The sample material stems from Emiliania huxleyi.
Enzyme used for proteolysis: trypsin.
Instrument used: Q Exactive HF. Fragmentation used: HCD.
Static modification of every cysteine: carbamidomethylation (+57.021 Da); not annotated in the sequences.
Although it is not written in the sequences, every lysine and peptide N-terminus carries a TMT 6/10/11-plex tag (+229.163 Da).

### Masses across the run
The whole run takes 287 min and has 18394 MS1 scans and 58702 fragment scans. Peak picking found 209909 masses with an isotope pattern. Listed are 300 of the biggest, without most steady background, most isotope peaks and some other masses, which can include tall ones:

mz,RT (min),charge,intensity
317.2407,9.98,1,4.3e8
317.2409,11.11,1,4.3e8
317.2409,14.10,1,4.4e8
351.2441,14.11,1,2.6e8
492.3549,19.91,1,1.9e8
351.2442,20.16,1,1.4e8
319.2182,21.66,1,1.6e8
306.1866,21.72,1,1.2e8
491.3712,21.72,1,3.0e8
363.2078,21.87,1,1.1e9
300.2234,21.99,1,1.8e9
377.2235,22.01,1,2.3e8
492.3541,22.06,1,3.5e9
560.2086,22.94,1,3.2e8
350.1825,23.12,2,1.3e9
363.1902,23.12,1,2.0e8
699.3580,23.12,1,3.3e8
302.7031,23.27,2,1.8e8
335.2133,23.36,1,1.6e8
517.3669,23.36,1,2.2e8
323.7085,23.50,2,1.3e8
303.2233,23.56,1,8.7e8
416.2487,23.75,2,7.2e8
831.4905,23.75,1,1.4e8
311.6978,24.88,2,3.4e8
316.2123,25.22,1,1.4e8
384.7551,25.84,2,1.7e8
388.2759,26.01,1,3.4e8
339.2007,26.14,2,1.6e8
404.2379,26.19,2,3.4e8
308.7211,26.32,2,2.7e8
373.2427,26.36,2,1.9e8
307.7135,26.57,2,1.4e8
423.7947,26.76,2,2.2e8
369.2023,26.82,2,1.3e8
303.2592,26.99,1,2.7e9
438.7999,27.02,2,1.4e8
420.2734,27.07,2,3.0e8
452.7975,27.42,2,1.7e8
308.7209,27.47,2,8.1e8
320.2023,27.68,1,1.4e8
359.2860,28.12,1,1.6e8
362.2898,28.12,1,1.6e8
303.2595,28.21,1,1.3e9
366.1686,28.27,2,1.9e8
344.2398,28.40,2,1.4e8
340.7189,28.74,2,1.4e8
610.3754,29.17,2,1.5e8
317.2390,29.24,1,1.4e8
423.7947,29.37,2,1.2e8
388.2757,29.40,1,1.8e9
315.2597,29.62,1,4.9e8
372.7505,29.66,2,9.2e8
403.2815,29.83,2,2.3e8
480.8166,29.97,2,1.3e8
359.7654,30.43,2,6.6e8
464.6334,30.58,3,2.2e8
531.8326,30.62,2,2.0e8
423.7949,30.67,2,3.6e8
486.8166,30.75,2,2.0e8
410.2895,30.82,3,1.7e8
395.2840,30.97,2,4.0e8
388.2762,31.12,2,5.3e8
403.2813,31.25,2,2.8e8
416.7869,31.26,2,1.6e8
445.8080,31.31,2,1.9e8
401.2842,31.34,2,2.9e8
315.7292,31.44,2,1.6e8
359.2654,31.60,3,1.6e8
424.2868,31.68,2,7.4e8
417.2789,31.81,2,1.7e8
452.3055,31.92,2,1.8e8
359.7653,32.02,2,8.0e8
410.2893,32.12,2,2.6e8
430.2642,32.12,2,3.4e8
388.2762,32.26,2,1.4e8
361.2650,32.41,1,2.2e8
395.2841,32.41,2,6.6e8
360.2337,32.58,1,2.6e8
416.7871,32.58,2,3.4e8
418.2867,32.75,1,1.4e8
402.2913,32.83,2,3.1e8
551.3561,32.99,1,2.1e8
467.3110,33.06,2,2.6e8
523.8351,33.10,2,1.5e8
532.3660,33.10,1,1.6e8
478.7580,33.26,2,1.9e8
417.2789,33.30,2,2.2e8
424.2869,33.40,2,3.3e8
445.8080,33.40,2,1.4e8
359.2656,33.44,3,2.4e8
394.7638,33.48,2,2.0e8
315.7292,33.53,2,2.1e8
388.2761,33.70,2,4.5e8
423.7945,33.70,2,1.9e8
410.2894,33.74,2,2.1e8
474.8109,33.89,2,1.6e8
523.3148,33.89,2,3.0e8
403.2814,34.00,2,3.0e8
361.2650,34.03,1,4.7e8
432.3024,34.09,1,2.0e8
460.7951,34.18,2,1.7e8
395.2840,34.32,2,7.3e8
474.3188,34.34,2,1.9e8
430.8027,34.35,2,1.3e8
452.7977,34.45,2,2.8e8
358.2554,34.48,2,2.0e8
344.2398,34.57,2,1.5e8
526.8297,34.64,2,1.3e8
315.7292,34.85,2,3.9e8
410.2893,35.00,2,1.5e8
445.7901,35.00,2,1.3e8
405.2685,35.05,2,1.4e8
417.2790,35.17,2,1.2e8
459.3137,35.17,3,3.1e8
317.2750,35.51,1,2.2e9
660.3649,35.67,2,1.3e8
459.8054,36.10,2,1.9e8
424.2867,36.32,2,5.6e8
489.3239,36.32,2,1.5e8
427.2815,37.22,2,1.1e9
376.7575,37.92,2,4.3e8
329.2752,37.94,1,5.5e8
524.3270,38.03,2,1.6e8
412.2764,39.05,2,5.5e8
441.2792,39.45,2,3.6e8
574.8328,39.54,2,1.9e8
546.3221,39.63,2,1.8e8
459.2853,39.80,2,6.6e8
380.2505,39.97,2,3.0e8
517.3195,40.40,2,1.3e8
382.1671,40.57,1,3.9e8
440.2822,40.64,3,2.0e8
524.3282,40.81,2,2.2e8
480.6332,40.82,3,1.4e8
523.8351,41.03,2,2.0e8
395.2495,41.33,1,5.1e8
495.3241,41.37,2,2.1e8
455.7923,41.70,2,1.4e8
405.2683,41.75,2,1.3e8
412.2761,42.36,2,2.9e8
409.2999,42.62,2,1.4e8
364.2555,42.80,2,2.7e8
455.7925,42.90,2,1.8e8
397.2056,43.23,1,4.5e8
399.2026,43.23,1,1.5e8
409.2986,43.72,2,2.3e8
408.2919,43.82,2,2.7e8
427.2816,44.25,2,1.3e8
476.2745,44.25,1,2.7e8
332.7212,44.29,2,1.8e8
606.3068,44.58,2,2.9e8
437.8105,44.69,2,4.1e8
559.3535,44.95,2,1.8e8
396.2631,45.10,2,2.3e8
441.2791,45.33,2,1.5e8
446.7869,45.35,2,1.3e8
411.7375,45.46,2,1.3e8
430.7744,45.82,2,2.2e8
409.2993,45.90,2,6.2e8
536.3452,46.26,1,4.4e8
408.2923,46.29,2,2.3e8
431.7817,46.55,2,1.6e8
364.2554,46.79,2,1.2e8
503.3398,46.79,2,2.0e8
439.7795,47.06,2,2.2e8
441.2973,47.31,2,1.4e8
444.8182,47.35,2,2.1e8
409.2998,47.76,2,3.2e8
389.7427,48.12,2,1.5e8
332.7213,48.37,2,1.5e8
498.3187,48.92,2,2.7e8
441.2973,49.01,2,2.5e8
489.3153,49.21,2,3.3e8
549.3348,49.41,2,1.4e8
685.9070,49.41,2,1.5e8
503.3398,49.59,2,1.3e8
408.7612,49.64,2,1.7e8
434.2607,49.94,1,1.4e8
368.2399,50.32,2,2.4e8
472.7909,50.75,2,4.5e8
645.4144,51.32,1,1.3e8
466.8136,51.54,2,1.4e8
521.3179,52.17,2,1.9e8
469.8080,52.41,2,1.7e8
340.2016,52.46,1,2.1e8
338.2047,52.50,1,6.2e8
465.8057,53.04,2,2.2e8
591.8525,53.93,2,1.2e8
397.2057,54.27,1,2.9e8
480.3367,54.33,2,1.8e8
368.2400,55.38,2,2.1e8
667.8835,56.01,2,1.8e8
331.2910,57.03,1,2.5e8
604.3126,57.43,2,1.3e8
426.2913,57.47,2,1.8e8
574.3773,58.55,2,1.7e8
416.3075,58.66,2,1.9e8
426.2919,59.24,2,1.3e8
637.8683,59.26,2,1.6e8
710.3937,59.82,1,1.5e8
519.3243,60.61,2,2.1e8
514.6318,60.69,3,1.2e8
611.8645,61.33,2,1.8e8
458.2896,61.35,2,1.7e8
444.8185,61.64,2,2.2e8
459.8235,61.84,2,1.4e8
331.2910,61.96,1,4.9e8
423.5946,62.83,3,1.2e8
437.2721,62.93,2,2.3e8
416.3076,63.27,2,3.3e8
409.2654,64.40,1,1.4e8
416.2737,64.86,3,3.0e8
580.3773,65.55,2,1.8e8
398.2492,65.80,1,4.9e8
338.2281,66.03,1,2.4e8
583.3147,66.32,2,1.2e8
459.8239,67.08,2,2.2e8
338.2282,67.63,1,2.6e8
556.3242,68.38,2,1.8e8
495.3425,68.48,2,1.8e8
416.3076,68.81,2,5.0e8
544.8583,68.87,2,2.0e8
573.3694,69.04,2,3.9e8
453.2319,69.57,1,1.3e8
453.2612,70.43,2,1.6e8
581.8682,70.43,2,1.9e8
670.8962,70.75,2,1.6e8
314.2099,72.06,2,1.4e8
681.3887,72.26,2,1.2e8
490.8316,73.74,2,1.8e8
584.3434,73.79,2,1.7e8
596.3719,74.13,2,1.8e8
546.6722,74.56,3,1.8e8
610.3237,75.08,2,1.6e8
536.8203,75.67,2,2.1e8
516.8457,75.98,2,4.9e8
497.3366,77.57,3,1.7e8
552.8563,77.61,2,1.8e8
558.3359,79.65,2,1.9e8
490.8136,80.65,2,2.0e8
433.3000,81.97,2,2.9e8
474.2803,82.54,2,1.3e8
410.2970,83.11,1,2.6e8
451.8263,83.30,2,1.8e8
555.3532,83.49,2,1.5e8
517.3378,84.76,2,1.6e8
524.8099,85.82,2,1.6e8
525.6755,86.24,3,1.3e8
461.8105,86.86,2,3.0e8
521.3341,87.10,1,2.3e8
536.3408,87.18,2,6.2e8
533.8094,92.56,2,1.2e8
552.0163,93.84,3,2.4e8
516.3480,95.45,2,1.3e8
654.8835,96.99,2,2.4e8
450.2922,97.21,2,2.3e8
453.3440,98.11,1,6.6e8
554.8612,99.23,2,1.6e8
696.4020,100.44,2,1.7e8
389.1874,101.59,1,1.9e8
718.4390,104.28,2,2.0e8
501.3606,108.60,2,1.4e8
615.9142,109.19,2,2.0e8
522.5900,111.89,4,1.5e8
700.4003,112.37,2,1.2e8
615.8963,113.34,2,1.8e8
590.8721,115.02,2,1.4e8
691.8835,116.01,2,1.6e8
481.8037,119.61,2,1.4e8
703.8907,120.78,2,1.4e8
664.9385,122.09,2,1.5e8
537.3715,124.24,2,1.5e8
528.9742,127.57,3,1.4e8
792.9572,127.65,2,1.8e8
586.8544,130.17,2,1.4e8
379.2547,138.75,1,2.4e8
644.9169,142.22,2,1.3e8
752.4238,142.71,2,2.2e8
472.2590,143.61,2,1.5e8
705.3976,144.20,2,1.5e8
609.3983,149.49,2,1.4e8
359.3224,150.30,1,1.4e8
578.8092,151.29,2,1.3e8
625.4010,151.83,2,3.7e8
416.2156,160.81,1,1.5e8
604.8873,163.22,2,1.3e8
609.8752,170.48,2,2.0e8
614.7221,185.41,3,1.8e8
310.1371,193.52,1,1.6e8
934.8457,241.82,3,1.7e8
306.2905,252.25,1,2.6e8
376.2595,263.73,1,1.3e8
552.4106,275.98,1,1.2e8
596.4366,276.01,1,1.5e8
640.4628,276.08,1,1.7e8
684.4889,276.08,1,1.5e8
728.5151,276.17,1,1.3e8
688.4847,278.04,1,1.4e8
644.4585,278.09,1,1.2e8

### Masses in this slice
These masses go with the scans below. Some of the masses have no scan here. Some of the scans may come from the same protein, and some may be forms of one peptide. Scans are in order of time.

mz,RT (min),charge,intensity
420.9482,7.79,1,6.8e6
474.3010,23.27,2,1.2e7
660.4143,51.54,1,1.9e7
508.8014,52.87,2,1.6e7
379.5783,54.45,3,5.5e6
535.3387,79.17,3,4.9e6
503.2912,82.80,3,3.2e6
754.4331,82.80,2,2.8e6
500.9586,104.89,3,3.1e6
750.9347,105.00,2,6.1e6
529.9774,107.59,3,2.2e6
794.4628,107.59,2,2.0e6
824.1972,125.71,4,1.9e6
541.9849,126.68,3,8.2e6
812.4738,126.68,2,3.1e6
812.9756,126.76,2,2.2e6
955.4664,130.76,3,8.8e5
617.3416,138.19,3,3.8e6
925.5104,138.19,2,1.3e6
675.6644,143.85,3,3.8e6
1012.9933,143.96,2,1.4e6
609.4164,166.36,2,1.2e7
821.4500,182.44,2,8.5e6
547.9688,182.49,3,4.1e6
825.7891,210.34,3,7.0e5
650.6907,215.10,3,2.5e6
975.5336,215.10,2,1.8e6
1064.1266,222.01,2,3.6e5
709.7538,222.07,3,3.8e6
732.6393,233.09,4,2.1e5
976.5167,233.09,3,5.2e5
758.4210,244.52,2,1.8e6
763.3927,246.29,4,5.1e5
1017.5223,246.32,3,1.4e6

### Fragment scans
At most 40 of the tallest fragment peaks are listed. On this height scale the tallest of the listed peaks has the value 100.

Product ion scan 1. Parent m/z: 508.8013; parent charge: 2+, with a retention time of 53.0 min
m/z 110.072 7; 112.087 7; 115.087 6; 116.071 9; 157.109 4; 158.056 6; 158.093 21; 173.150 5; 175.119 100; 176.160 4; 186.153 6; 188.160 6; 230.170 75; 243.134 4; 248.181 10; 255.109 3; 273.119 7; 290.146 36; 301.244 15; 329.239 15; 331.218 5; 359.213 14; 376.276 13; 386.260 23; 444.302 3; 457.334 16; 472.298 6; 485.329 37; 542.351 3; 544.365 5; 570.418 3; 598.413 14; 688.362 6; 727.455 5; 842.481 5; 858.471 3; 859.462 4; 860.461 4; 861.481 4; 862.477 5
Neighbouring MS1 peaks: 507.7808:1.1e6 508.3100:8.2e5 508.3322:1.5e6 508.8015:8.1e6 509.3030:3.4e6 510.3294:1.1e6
What each peak is: 175.119 = y1, 290.146 = y2, 688.362 = y6, 329.239 = b1, 386.260 = b2, 485.329 = b3, 598.413 = b4, 727.455 = b5, 842.481 = b6, 157.109 = y1-H2O, 158.093 = y1-NH3, 273.119 = y2-NH3, 301.244 = a1, 457.334 = a3, 570.418 = a4, 243.134 = IE internal, 112.087 = imm(R-NH3), 230.170 = tag ion
Rank 1: VGVIEDR (prob. 0.85)

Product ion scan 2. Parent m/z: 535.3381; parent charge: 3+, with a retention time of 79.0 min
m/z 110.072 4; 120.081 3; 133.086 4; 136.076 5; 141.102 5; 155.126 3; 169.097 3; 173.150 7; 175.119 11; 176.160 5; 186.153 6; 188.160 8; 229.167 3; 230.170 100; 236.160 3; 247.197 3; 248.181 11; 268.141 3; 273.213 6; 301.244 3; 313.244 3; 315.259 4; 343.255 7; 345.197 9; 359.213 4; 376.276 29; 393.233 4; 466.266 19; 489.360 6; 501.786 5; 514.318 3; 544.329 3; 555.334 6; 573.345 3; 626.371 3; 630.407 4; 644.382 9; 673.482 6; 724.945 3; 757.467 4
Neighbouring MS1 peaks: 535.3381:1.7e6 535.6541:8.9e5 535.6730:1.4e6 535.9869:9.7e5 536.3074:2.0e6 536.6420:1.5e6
What each peak is: 376.276 = y1, 489.360 = y2, 673.482 = y4, 630.407 = y7^2+, 345.197 = b1, 466.266 = b4^2+, 501.786 = b5^2+, 544.329 = KDA internal, 230.170 = tag ion
Rank 1: DNKDALLK (prob. 0.99)

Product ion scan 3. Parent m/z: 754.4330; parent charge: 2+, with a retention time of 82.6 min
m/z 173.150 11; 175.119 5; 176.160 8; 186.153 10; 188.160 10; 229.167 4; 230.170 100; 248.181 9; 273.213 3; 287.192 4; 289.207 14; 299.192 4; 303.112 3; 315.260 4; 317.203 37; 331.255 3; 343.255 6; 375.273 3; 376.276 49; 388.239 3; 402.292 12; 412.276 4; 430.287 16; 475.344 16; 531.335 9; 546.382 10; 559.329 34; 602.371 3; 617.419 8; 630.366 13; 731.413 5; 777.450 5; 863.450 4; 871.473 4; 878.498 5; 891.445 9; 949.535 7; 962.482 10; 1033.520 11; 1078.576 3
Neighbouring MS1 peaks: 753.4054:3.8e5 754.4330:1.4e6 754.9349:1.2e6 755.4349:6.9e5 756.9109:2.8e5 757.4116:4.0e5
What each peak is: 376.276 = y1, 475.344 = y2, 546.382 = y3, 617.419 = y4, 777.450 = y5, 878.498 = y6, 949.535 = y7, 1078.576 = y8, 317.203 = b1, 430.287 = b2, 559.329 = b3, 630.366 = b4, 731.413 = b5, 891.445 = b6, 962.482 = b7, 1033.520 = b8, 412.276 = b2-H2O, 289.207 = a1, 402.292 = a2, 531.335 = a3, 602.371 = a4, 863.450 = a6, 303.112 = CAA internal, 230.170 = tag ion
Rank 1: SLEATCAAVK (prob. 0.99)

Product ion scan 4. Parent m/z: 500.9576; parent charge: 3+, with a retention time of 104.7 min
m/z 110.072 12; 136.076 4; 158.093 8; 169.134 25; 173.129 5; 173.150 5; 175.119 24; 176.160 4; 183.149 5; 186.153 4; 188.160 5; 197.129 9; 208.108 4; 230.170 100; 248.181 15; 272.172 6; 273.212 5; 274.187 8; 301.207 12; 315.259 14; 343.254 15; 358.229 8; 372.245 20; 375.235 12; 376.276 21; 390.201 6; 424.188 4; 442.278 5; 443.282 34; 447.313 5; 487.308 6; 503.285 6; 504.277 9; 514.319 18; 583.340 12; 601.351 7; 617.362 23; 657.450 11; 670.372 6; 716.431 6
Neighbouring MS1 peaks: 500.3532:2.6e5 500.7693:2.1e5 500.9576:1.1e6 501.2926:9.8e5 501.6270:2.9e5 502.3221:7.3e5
What each peak is: 175.119 = y1, 375.235 = y3, 504.277 = y4, 617.362 = y5, 716.431 = y6, 301.207 = b1, 372.245 = b2, 443.282 = b3, 514.319 = b4, 601.351 = b5, 158.093 = y1-NH3, 583.340 = b5-H2O, 670.372 = b6-H2O, 273.212 = a1, 230.170 = tag ion
Rank 1: AAAASSPVIESLR (prob. 0.99)

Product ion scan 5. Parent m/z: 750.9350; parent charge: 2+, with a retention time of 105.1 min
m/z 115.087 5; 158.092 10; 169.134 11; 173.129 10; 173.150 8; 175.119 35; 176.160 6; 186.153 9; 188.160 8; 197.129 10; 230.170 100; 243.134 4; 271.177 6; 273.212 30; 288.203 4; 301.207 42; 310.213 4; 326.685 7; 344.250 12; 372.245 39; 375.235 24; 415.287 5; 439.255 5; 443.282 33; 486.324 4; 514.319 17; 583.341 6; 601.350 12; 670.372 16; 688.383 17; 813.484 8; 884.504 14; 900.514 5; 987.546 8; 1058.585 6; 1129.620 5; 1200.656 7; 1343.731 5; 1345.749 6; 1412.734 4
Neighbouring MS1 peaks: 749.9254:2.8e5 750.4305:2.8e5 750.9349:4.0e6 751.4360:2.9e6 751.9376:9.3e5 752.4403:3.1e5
The same neutral mass as scan 4, in a different charge state and at about the same time. Recurring here: scan 4's b1, b2, b3, b4, b5, y1 and y3.
What each peak is: 175.119 = y1, 288.203 = y2, 375.235 = y3, 813.484 = y7, 900.514 = y8, 987.546 = y9, 1058.585 = y10, 1129.620 = y11, 1200.656 = y12, 301.207 = b1, 372.245 = b2, 443.282 = b3, 514.319 = b4, 601.350 = b5, 688.383 = b6, 884.504 = b8, 158.092 = y1-NH3, 271.177 = y2-NH3, 583.341 = b5-H2O, 670.372 = b6-H2O, 273.212 = a1, 344.250 = a2, 415.287 = a3, 486.324 = a4, 169.134 = PV-CO internal, 197.129 = PV internal, 243.134 = IE internal, 310.213 = PVI internal, 439.255 = PVIE internal, 230.170 = tag ion
Rank 1: AAAASSPVIESLR (prob. 0.99)

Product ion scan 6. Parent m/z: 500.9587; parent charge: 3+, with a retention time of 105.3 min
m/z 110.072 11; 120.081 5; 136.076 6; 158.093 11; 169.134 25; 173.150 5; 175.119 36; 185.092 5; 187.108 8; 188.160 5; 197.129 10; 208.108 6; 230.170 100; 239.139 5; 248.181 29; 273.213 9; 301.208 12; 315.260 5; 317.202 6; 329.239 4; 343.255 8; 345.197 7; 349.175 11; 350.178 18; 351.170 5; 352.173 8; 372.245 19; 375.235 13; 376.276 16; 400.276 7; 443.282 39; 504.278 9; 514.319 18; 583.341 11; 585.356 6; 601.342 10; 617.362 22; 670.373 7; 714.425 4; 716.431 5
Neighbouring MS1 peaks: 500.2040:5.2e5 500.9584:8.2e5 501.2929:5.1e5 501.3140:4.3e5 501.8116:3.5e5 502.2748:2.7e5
Same neutral mass as scan 5, in a different charge state and at about the same time. Recurring here: scan 5's b1, b2, b3, b4, y1 and y3.
What each peak is: 175.119 = y1, 375.235 = y3, 504.278 = y4, 617.362 = y5, 716.431 = y6, 301.208 = b1, 372.245 = b2, 443.282 = b3, 514.319 = b4, 158.093 = y1-NH3, 583.341 = b5-H2O, 670.373 = b6-H2O, 273.213 = a1, 169.134 = PV-CO internal, 185.092 = SP internal, 197.129 = PV internal, 230.170 = tag ion
Rank 1: AAAASSPVIESLR (prob. 0.99)

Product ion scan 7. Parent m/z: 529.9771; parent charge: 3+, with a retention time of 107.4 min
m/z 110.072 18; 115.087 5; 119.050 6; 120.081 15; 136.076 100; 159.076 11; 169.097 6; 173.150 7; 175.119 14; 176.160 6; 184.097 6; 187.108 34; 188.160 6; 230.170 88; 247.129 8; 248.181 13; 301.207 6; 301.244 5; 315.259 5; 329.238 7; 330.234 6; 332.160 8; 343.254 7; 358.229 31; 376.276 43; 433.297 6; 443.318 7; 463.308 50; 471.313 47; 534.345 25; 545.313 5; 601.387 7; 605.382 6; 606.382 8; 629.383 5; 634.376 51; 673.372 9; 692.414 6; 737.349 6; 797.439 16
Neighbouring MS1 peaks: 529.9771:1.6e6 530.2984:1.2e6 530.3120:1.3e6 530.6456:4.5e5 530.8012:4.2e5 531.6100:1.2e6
What each peak is: 376.276 = y1, 463.308 = y2, 534.345 = y3, 605.382 = y4, 692.414 = y5, 358.229 = b1, 471.313 = b2, 634.376 = b3, 797.439 = b4, 330.234 = a1, 443.318 = a2, 606.382 = a3, 159.076 = SA internal, 169.097 = VS-H2O internal, 187.108 = VS internal, 136.076 = imm(Y), 230.170 = tag ion
Rank 1: QIYYVSAASK (prob. 0.99)

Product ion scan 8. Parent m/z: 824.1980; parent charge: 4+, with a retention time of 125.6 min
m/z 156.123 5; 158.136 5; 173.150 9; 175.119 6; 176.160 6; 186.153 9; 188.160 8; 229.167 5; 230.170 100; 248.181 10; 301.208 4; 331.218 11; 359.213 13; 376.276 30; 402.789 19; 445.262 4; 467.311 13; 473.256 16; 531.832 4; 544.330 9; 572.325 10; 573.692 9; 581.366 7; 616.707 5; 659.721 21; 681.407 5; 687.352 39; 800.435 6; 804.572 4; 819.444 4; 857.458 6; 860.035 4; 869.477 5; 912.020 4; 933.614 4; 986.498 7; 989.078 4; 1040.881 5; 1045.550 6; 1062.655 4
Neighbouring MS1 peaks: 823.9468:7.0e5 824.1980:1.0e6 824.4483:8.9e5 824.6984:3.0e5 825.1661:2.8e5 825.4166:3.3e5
What each peak is: 376.276 = y1, 804.572 = y3, 402.789 = y3^2+, 933.614 = y4, 467.311 = y4^2+, 1062.655 = y5, 531.832 = y5^2+, 581.366 = y6^2+, 681.407 = y8^2+, 860.035 = y9^2+, 573.692 = y9^3+, 616.707 = y10^3+, 989.078 = y11^2+, 659.721 = y11^3+, 869.477 = y17^3+, 359.213 = b1, 473.256 = b2, 572.325 = b3, 687.352 = b4, 800.435 = b5, 857.458 = b6, 986.498 = b7, 331.218 = a1, 445.262 = a2, 544.330 = a3, 819.444 = parent-H2O^4+, 230.170 = tag ion
Rank 1: ENVDLGEQSDEEKAEVEEAKK via the M+1 peak (prob. 0.99)

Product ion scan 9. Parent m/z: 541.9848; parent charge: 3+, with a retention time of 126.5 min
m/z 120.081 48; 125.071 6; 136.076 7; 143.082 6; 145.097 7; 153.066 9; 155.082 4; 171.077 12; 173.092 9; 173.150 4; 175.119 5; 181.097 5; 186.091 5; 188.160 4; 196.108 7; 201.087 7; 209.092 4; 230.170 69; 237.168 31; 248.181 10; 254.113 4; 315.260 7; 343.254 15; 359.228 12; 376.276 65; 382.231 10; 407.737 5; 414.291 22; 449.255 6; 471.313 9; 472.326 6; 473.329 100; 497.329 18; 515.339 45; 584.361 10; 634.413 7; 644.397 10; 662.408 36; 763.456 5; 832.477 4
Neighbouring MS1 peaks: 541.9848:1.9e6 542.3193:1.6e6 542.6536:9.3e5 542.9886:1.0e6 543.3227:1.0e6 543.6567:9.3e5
What each peak is: 376.276 = y1, 473.329 = y2, 237.168 = y2^2+, 343.254 = b1, 414.291 = b2, 515.339 = b3, 662.408 = b4, 763.456 = b5, 584.361 = y3-H2O, 497.329 = b3-H2O, 644.397 = b4-H2O, 832.477 = b6-H2O, 315.260 = a1, 634.413 = a4, 145.097 = AT-CO internal, 155.082 = AT-H2O internal, 173.092 = AT internal, 201.087 = AE internal, 120.081 = imm(F), 230.170 = tag ion
Rank 1: LATFTSTAEPK (prob. 0.99)

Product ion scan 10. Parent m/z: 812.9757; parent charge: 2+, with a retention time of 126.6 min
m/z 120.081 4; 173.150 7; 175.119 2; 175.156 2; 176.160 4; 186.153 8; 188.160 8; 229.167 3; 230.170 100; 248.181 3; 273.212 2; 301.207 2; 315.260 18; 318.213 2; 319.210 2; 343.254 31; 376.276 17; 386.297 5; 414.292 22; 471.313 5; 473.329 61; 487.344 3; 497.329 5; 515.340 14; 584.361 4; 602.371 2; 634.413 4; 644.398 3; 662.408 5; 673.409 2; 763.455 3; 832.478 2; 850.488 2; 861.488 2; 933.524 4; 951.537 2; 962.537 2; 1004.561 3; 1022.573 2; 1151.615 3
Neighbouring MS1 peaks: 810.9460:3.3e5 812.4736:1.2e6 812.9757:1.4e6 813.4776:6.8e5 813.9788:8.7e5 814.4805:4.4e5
What each peak is: 376.276 = y1, 473.329 = y2, 602.371 = y3, 673.409 = y4, 861.488 = y6, 962.537 = y7, 343.254 = b1, 414.292 = b2, 515.340 = b3, 662.408 = b4, 763.455 = b5, 850.488 = b6, 951.537 = b7, 1022.573 = b8, 1151.615 = b9, 584.361 = y3-H2O, 497.329 = b3-H2O, 644.398 = b4-H2O, 832.478 = b6-H2O, 933.524 = b7-H2O, 1004.561 = b8-H2O, 315.260 = a1, 386.297 = a2, 487.344 = a3, 634.413 = a4, 120.081 = imm(F), 230.170 = tag ion
Rank 1: LATFTSTAEPK via the M+1 peak (prob. 0.99)

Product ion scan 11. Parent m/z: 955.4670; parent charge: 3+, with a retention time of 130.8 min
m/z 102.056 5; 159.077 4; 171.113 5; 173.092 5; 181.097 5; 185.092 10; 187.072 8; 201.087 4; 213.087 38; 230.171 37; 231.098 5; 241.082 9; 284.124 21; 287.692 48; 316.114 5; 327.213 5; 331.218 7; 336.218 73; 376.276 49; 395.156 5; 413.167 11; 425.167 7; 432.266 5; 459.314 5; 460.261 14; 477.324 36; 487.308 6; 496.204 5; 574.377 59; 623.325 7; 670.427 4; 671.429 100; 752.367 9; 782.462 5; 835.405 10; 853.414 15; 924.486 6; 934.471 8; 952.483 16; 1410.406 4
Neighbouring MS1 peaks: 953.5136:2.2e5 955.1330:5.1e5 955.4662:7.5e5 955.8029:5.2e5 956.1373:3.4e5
What each peak is: 376.276 = y1, 477.324 = y2, 574.377 = y3, 287.692 = y3^2+, 671.429 = y4, 336.218 = y4^2+, 331.218 = b1, 460.261 = b2, 623.325 = b3, 752.367 = b4, 853.414 = b5, 952.483 = b6, 459.314 = y2-H2O, 327.213 = y4-H2O^2+, 782.462 = y5-H2O, 835.405 = b5-H2O, 934.471 = b6-H2O, 432.266 = a2, 924.486 = a6, 159.077 = DA-CO internal, 173.092 = AT internal, 185.092 = PD-CO internal, 187.072 = DA internal, 201.087 = AE internal, 213.087 = PD internal, 231.098 = ET internal, 284.124 = PDA internal, 316.114 = DAE internal, 413.167 = PDAE internal, 425.167 = PDPD internal, 496.204 = PDPDA internal, 102.056 = imm(E), 230.171 = tag ion
Rank 1: TEYETVPDPDAEATEGEEPPTK via the M+1 peak (prob. 0.90)

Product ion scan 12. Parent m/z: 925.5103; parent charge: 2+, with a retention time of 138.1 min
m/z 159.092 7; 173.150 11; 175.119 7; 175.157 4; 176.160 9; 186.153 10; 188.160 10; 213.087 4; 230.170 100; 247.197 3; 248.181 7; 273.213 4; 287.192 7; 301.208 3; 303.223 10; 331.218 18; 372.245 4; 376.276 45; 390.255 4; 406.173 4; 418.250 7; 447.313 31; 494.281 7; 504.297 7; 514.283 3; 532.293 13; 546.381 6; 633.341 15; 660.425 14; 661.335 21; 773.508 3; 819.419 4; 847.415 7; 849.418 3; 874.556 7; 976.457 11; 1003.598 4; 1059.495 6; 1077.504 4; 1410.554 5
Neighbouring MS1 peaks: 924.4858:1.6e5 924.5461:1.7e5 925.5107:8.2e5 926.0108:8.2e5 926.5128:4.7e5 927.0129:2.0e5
What each peak is: 376.276 = y1, 447.313 = y2, 546.381 = y3, 660.425 = y4, 773.508 = y5, 874.556 = y6, 1003.598 = y7, 331.218 = b1, 418.250 = b2, 532.293 = b3, 661.335 = b4, 847.415 = b5, 976.457 = b6, 1077.504 = b7, 514.283 = b3-H2O, 1059.495 = b7-H2O, 303.223 = a1, 390.255 = a2, 504.297 = a3, 633.341 = a4, 819.419 = a5, 159.092 = imm(W), 230.170 = tag ion
Rank 1: TSNEWETINVAK (prob. 0.99)

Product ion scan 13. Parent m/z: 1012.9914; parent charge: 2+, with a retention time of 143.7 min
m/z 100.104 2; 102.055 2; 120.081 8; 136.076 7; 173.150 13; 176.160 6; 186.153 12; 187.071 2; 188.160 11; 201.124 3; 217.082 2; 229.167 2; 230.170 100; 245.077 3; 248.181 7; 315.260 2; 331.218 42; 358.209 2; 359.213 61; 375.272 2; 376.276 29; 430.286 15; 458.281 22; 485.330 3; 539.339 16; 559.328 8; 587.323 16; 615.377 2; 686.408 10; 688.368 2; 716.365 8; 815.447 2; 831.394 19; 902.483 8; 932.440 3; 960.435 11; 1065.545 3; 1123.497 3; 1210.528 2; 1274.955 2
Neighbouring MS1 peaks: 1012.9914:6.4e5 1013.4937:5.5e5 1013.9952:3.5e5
What each peak is: 376.276 = y1, 539.339 = y2, 686.408 = y3, 815.447 = y4, 902.483 = y5, 1065.545 = y6, 359.213 = b1, 458.281 = b2, 587.323 = b3, 716.365 = b4, 831.394 = b5, 960.435 = b6, 1123.497 = b7, 1210.528 = b8, 331.218 = a1, 430.286 = a2, 559.328 = a3, 688.368 = a4, 932.440 = a6, 217.082 = SE internal, 245.077 = ED internal, 102.055 = imm(E), 120.081 = imm(F), 136.076 = imm(Y), 230.170 = tag ion
Rank 1: EVEEDEYSEFYK (prob. 0.99)

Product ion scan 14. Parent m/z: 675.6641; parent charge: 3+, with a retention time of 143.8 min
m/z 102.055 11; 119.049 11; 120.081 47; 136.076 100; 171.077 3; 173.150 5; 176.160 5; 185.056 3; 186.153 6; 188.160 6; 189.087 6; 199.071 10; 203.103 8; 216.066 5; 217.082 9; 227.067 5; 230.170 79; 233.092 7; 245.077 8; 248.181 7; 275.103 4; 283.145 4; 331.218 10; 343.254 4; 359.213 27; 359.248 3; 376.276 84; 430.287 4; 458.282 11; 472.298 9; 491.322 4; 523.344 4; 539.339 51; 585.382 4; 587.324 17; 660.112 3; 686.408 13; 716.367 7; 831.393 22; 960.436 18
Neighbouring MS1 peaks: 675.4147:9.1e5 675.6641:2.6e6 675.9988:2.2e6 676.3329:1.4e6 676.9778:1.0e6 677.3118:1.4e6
The same neutral mass as scan 13, at another charge and at about the same time. The peaks in common include that scan's b2, b3, b4, b5, b6, y1, y2 and y3.
What each peak is: 376.276 = y1, 539.339 = y2, 686.408 = y3, 359.213 = b1, 458.282 = b2, 587.324 = b3, 716.367 = b4, 831.393 = b5, 960.436 = b6, 359.248 = y1-NH3, 331.218 = a1, 430.287 = a2, 189.087 = SE-CO internal, 199.071 = SE-H2O internal, 217.082 = SE internal, 227.067 = ED-H2O internal, 245.077 = ED internal, 102.055 = imm(E), 120.081 = imm(F), 136.076 = imm(Y), 230.170 = tag ion
Rank 1: EVEEDEYSEFYK (prob. 0.99)

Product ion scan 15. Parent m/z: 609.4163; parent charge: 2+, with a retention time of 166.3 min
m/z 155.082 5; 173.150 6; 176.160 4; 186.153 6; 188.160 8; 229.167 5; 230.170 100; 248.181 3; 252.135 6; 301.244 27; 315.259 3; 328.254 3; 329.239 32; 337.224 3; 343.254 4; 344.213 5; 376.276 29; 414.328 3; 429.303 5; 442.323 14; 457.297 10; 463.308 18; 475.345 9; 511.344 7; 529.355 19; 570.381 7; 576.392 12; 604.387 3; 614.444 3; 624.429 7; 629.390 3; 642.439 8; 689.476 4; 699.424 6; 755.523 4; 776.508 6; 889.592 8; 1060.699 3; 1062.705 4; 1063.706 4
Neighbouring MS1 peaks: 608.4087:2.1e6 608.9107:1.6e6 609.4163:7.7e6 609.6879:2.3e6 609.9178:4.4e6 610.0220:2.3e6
What each peak is: 376.276 = y1, 463.308 = y2, 576.392 = y3, 689.476 = y4, 776.508 = y5, 889.592 = y6, 329.239 = b1, 442.323 = b2, 529.355 = b3, 642.439 = b4, 755.523 = b5, 511.344 = b3-H2O, 624.429 = b4-H2O, 301.244 = a1, 414.328 = a2, 614.444 = a4, 230.170 = tag ion
Rank 1: VLSIISK (prob. 0.99)

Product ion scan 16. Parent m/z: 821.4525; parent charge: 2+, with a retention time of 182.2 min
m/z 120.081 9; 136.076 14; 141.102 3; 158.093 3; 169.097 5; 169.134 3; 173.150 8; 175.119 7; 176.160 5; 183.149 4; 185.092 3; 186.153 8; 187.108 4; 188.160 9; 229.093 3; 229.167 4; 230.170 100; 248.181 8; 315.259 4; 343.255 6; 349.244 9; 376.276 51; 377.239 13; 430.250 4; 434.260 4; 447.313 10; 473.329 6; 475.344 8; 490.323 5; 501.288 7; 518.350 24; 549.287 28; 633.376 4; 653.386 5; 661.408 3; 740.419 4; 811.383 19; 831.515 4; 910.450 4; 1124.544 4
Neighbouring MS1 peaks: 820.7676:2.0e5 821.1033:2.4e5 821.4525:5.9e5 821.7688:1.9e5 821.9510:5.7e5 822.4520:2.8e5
What each peak is: 376.276 = y1, 447.313 = y2, 518.350 = y3, 633.376 = y4, 831.515 = y6, 377.239 = b1, 434.260 = b2, 549.287 = b3, 811.383 = b5, 910.450 = b6, 1124.544 = b8, 349.244 = a1, 120.081 = imm(F), 230.170 = tag ion
Rank 1: FGDFDVVDAAK (prob. 0.99)

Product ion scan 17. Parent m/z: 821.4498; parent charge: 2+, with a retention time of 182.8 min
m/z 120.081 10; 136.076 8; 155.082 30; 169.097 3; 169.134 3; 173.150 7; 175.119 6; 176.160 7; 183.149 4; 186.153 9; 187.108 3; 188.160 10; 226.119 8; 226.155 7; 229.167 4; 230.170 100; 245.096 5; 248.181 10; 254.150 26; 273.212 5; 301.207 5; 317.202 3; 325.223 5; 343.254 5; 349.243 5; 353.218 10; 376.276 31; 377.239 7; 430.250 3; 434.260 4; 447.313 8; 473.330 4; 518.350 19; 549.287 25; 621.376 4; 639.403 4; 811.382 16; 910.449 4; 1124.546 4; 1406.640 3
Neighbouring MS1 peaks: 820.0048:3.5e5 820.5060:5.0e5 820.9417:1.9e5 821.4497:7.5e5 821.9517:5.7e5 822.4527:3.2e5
Same precursor as scan 16. Shared peaks include scan 16's b2, b3, b5, b6, b8, y1, y2 and y3.
What each peak is: 376.276 = y1, 447.313 = y2, 518.350 = y3, 377.239 = b1, 434.260 = b2, 549.287 = b3, 811.382 = b5, 910.449 = b6, 1124.546 = b8, 349.243 = a1, 120.081 = imm(F), 230.170 = tag ion
Rank 1: FGDFDVVDAAK (prob. 0.99)

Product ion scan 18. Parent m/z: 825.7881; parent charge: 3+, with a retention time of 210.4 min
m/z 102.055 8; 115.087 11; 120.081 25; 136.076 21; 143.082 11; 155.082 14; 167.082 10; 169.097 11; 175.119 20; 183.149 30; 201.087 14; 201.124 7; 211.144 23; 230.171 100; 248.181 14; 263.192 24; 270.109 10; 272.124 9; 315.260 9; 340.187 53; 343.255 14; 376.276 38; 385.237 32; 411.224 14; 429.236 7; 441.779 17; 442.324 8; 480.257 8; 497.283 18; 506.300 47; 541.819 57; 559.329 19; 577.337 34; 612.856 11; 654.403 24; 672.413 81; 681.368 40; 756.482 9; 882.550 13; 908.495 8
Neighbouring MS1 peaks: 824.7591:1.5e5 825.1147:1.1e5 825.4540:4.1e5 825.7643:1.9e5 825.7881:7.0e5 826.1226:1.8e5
What each peak is: 175.119 = y1, 497.283 = y5, 681.368 = y7, 908.495 = y9, 343.255 = b1, 559.329 = b3, 672.413 = b4, 882.550 = b6, 480.257 = y5-NH3, 654.403 = b4-H2O, 315.260 = a1, 272.124 = EAA internal, 340.187 = PLE internal, 411.224 = PLEA internal, 102.055 = imm(E), 230.171 = tag ion
Rank 1: LESLPLEAAAAAEAVQPSPGPAR via the M+1 peak (prob. 0.90)

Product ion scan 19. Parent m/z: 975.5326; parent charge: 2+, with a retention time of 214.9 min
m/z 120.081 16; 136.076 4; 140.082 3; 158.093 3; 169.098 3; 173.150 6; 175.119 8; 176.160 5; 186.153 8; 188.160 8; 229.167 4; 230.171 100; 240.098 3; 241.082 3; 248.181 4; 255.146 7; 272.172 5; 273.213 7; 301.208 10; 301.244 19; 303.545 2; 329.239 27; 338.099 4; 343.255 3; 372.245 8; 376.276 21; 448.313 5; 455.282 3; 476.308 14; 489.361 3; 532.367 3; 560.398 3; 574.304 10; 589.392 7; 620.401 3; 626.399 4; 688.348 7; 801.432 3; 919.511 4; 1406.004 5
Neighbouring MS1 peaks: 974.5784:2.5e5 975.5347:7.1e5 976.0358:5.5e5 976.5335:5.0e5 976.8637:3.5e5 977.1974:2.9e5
What each peak is: 175.119 = y1, 272.172 = y2, 626.399 = y5, 329.239 = b1, 476.308 = b2, 589.392 = b3, 919.511 = b6, 158.093 = y1-NH3, 255.146 = y2-NH3, 301.244 = a1, 448.313 = a2, 120.081 = imm(F), 230.171 = tag ion
Rank 1: VFISENFEEQLLPR (prob. 0.99)

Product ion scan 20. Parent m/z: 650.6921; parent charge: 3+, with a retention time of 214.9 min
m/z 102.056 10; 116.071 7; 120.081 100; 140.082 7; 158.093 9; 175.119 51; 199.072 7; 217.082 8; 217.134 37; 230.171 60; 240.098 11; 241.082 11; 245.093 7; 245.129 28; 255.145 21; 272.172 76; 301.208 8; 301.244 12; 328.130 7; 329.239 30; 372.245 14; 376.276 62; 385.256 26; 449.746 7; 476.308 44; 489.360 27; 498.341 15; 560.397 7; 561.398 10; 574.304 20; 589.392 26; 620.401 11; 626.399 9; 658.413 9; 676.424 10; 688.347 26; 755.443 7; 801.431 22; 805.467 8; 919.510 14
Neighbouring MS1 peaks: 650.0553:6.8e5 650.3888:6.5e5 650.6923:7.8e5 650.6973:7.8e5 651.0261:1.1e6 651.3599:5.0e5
The same neutral mass as scan 19, at another charge and at about the same time. Shared peaks include scan 19's b1, b2, b3, b6, y1, y2 and y5.
What each peak is: 175.119 = y1, 272.172 = y2, 385.256 = y3, 498.341 = y4, 626.399 = y5, 755.443 = y6, 329.239 = b1, 476.308 = b2, 589.392 = b3, 676.424 = b4, 805.467 = b5, 919.510 = b6, 158.093 = y1-NH3, 255.145 = y2-NH3, 658.413 = b4-H2O, 301.244 = a1, 561.398 = a3, 199.072 = SE-H2O internal, 217.082 = SE internal, 102.056 = imm(E), 120.081 = imm(F), 230.171 = tag ion
Rank 1: VFISENFEEQLLPR (prob. 0.99)

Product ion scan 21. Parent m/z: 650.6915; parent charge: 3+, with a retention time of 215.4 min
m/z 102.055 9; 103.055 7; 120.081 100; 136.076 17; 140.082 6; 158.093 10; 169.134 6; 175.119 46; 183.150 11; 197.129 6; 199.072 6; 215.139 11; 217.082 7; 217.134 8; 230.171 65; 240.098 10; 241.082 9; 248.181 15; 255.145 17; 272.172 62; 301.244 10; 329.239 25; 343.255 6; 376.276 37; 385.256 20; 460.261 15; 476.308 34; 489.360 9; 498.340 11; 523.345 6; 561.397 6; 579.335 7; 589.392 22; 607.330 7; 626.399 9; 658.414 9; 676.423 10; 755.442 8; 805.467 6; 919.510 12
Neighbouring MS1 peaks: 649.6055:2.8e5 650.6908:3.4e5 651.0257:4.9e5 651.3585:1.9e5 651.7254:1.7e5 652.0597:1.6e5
Same precursor as scan 20. The peaks in common include that scan's b5, b6, y1, y2, y3, y4, y5 and y6.
What each peak is: 175.119 = y1, 272.172 = y2, 385.256 = y3, 498.340 = y4, 626.399 = y5, 755.442 = y6, 329.239 = b1, 476.308 = b2, 589.392 = b3, 676.423 = b4, 805.467 = b5, 919.510 = b6, 158.093 = y1-NH3, 255.145 = y2-NH3, 658.414 = b4-H2O, 301.244 = a1, 561.397 = a3, 199.072 = SE-H2O internal, 217.082 = SE internal, 102.055 = imm(E), 120.081 = imm(F), 230.171 = tag ion
Rank 1: VFISENFEEQLLPR (prob. 0.99)

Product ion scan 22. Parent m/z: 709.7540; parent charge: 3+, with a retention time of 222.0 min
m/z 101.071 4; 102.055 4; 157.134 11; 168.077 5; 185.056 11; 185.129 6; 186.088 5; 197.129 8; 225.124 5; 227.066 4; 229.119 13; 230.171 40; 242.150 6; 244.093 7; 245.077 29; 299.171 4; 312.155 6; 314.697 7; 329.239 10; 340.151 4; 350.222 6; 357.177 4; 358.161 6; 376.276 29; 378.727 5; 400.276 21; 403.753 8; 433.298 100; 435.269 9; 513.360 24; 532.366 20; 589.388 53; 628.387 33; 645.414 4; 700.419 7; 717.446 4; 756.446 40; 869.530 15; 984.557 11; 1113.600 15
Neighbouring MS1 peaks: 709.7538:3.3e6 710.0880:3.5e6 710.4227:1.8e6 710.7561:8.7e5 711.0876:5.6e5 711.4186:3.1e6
What each peak is: 376.276 = y1, 433.298 = y2, 532.366 = y3, 589.388 = y4, 717.446 = y5, 329.239 = b1, 400.276 = b2, 513.360 = b3, 628.387 = b4, 756.446 = b5, 869.530 = b6, 984.557 = b7, 1113.600 = b8, 700.419 = y5-NH3, 157.134 = AL-CO internal, 185.129 = AL internal, 186.088 = QG internal, 227.066 = DE-H2O internal, 229.119 = LD internal, 242.150 = QI internal, 244.093 = DQ internal, 245.077 = DE internal, 299.171 = LQG internal, 340.151 = IDE-H2O internal, 357.177 = LDQ internal, 358.161 = IDE internal, 101.071 = imm(Q), 102.055 = imm(E), 230.171 = tag ion
Rank 1: VALDQIDEIALQGVGK (prob. 0.99)

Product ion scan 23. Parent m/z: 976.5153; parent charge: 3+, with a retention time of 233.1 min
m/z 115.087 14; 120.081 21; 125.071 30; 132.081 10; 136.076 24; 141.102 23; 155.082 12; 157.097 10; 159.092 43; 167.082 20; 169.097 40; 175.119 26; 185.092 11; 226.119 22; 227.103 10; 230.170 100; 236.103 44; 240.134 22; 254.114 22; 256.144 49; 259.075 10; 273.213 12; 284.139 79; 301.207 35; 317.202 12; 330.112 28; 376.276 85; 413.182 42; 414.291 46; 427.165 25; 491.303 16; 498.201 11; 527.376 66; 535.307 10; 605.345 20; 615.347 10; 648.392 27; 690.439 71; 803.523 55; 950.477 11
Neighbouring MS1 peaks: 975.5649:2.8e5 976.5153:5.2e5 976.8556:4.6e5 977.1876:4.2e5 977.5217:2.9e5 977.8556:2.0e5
What each peak is: 376.276 = y1, 491.303 = y2, 605.345 = y3, 301.207 = b1, 414.291 = b2, 527.376 = b3, 690.439 = b4, 803.523 = b5, 950.477 = y6-CH4SO, 273.213 = a1, 157.097 = PS-CO internal, 167.082 = PS-H2O internal, 185.092 = PS internal, 256.144 = PW-CO internal, 284.139 = PW internal, 413.182 = PWE internal, 120.081 = imm(F), 136.076 = imm(Y), 159.092 = imm(W), 230.170 = tag ion
Rank 1: ALLYLPSSVPWELSQDM(+15.99)FNDK (prob. 0.90)

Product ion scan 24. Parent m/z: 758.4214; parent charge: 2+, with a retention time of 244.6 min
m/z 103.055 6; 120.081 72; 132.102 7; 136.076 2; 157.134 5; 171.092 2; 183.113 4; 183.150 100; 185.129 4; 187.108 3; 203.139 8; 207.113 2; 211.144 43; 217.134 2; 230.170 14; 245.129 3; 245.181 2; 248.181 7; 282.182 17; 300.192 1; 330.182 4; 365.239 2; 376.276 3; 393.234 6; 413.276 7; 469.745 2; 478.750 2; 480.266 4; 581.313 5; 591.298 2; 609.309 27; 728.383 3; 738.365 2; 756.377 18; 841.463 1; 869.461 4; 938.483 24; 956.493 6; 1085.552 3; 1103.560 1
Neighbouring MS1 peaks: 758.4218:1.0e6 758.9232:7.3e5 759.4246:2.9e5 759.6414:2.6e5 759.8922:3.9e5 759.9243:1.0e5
What each peak is: 132.102 = y1, 203.139 = y2, 413.276 = y4, 393.234 = b1, 480.266 = b2, 609.309 = b3, 756.377 = b4, 869.461 = b5, 956.493 = b6, 1103.560 = b7, 185.129 = y2-H2O, 591.298 = b3-H2O, 738.365 = b4-H2O, 938.483 = b6-H2O, 1085.552 = b7-H2O, 365.239 = a1, 581.313 = a3, 728.383 = a4, 841.463 = a5, 183.150 = PI-CO internal, 211.144 = PI internal, 217.134 = FP-CO internal, 245.129 = FP internal, 282.182 = PIA internal, 120.081 = imm(F), 136.076 = imm(Y), 230.170 = tag ion
Rank 1: YSEFISFPIAL (prob. 0.99)

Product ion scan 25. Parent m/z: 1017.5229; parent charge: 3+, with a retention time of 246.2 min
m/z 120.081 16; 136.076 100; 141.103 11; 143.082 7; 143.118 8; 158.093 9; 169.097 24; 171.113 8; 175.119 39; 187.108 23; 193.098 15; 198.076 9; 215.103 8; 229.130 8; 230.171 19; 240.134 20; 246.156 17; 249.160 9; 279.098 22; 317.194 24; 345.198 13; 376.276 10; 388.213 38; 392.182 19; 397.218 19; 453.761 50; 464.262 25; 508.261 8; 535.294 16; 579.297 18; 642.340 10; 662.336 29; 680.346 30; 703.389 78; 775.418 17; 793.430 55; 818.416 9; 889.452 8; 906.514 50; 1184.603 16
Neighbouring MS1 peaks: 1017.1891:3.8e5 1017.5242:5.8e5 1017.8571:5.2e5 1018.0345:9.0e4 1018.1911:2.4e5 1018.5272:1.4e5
What each peak is: 175.119 = y1, 246.156 = y2, 317.194 = y3, 464.262 = y4, 535.294 = y5, 703.389 = y7, 818.416 = y8, 889.452 = y9, 345.198 = b1, 508.261 = b2, 579.297 = b3, 680.346 = b4, 793.430 = b5, 906.514 = b6, 1184.603 = b8, 158.093 = y1-NH3, 229.130 = y2-NH3, 662.336 = b4-H2O, 775.418 = b5-H2O, 141.103 = PA-CO internal, 143.082 = AA internal, 143.118 = VA-CO internal, 169.097 = PA internal, 171.113 = VA internal, 187.108 = VS internal, 215.103 = DV internal, 240.134 = PAA internal, 279.098 = YD internal, 392.182 = LYD internal, 120.081 = imm(F), 136.076 = imm(Y), 230.171 = tag ion
Rank 1: DYATLLYDVAAVSSGYELADPAAFAAR via the M+1 peak (prob. 0.99)

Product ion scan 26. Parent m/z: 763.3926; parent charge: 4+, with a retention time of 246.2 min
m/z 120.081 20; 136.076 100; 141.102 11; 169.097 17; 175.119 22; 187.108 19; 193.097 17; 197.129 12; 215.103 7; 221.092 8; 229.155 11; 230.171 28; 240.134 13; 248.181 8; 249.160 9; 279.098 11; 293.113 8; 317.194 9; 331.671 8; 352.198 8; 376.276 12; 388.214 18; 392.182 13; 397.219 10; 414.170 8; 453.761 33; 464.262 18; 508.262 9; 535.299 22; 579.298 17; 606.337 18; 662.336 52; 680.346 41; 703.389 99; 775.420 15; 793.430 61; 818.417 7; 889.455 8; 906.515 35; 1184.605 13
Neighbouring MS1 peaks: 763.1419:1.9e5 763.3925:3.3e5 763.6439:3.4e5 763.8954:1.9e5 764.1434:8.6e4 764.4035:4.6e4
What each peak is: 175.119 = y1, 317.194 = y3, 464.262 = y4, 535.299 = y5, 606.337 = y6, 703.389 = y7, 352.198 = y7^2+, 818.417 = y8, 889.455 = y9, 508.262 = b2, 579.298 = b3, 680.346 = b4, 793.430 = b5, 906.515 = b6, 1184.605 = b8, 662.336 = b4-H2O, 775.420 = b5-H2O, 141.102 = PA-CO internal, 169.097 = PA internal, 187.108 = VS internal, 193.097 = GY-CO internal, 215.103 = DV internal, 221.092 = GY internal, 240.134 = PAA internal, 279.098 = YD internal, 293.113 = YE internal, 392.182 = LYD internal, 120.081 = imm(F), 136.076 = imm(Y), 230.171 = tag ion
Rank 1: DYATLLYDVAAVSSGYELADPAAFAAR via the M+1 peak (prob. 0.99)

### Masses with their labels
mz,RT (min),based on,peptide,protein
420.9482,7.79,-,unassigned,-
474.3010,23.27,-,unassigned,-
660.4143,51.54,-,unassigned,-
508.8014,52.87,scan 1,VGVIEDR,Histidine kinase/HSP90-like ATPase domain-containing protein (A0A7S3W7M8)
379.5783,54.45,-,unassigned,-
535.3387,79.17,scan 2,DNKDALLK,Histidine kinase/HSP90-like ATPase domain-containing protein (A0A7S3W7M8)
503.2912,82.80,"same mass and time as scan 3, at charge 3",SLEATCAAVK,Histidine kinase/HSP90-like ATPase domain-containing protein (A0A7S3W7M8)
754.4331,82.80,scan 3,SLEATCAAVK,Histidine kinase/HSP90-like ATPase domain-containing protein (A0A7S3W7M8)
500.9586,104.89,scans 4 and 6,AAAASSPVIESLR,Histidine kinase/HSP90-like ATPase domain-containing protein (A0A7S3W7M8)
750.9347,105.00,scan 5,AAAASSPVIESLR,Histidine kinase/HSP90-like ATPase domain-containing protein (A0A7S3W7M8)
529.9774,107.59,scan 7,QIYYVSAASK,Histidine kinase/HSP90-like ATPase domain-containing protein (A0A7S3W7M8)
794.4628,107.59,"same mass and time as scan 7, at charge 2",QIYYVSAASK,Histidine kinase/HSP90-like ATPase domain-containing protein (A0A7S3W7M8)
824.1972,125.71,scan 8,ENVDLGEQSDEEKAEVEEAKK via the M+1 peak,Histidine kinase/HSP90-like ATPase domain-containing protein (A0A7S3W7M8)
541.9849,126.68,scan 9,LATFTSTAEPK,Histidine kinase/HSP90-like ATPase domain-containing protein (A0A7S3W7M8)
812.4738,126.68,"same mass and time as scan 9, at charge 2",LATFTSTAEPK,Histidine kinase/HSP90-like ATPase domain-containing protein (A0A7S3W7M8)
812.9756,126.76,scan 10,LATFTSTAEPK via the M+1 peak,Histidine kinase/HSP90-like ATPase domain-containing protein (A0A7S3W7M8)
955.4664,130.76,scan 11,TEYETVPDPDAEATEGEEPPTK via the M+1 peak,Histidine kinase/HSP90-like ATPase domain-containing protein (A0A7S3W7M8)
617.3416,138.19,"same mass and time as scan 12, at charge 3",TSNEWETINVAK,Histidine kinase/HSP90-like ATPase domain-containing protein (A0A7S3W7M8)
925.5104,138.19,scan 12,TSNEWETINVAK,Histidine kinase/HSP90-like ATPase domain-containing protein (A0A7S3W7M8)
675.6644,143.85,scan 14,EVEEDEYSEFYK,Histidine kinase/HSP90-like ATPase domain-containing protein (A0A7S3W7M8)
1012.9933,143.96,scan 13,EVEEDEYSEFYK,Histidine kinase/HSP90-like ATPase domain-containing protein (A0A7S3W7M8)
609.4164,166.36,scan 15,VLSIISK,Histidine kinase/HSP90-like ATPase domain-containing protein (A0A7S3W7M8)
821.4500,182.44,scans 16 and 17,FGDFDVVDAAK,Histidine kinase/HSP90-like ATPase domain-containing protein (A0A7S3W7M8)
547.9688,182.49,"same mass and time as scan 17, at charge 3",FGDFDVVDAAK,Histidine kinase/HSP90-like ATPase domain-containing protein (A0A7S3W7M8)
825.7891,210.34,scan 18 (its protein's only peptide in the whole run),LESLPLEAAAAAEAVQPSPGPAR via the M+1 peak,Metalloprotease 1 (R1DF86) (rests on one peptide)
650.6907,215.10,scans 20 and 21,VFISENFEEQLLPR,Histidine kinase/HSP90-like ATPase domain-containing protein (A0A7S3W7M8)
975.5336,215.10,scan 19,VFISENFEEQLLPR,Histidine kinase/HSP90-like ATPase domain-containing protein (A0A7S3W7M8)
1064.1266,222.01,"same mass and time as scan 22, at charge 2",VALDQIDEIALQGVGK,Histidine kinase/HSP90-like ATPase domain-containing protein (A0A7S3W7M8)
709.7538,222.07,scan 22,VALDQIDEIALQGVGK,Histidine kinase/HSP90-like ATPase domain-containing protein (A0A7S3W7M8)
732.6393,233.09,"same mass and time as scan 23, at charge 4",ALLYLPSSVPWELSQDM(+15.99)FNDK,Histidine kinase/HSP90-like ATPase domain-containing protein (A0A7S3W7M8)
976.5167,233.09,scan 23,ALLYLPSSVPWELSQDM(+15.99)FNDK,Histidine kinase/HSP90-like ATPase domain-containing protein (A0A7S3W7M8)
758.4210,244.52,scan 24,YSEFISFPIAL,Histidine kinase/HSP90-like ATPase domain-containing protein (A0A7S3W7M8)
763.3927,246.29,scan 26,DYATLLYDVAAVSSGYELADPAAFAAR via the M+1 peak,Histidine kinase/HSP90-like ATPase domain-containing protein (A0A7S3W7M8)
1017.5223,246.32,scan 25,DYATLLYDVAAVSSGYELADPAAFAAR via the M+1 peak,Histidine kinase/HSP90-like ATPase domain-containing protein (A0A7S3W7M8)

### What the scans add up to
- Scans 1, 2, 3, 4, 5, 6, 7, 8, 9, 10, 11, 12, 13, 14, 15, 16, 17, 19, 20, 21, 22, 23, 24, 25 and 26: 17 peptides of Histidine kinase/HSP90-like ATPase domain-containing protein (EHUX00137_LOCUS12267, A0A7S3W7M8). These scans cover residues 274-284, 289-310, 315-326, 335-346, 371-391, 402-415, 443-449, 482-507, 526-548, 556-613 and 702-728 of its 781 residues.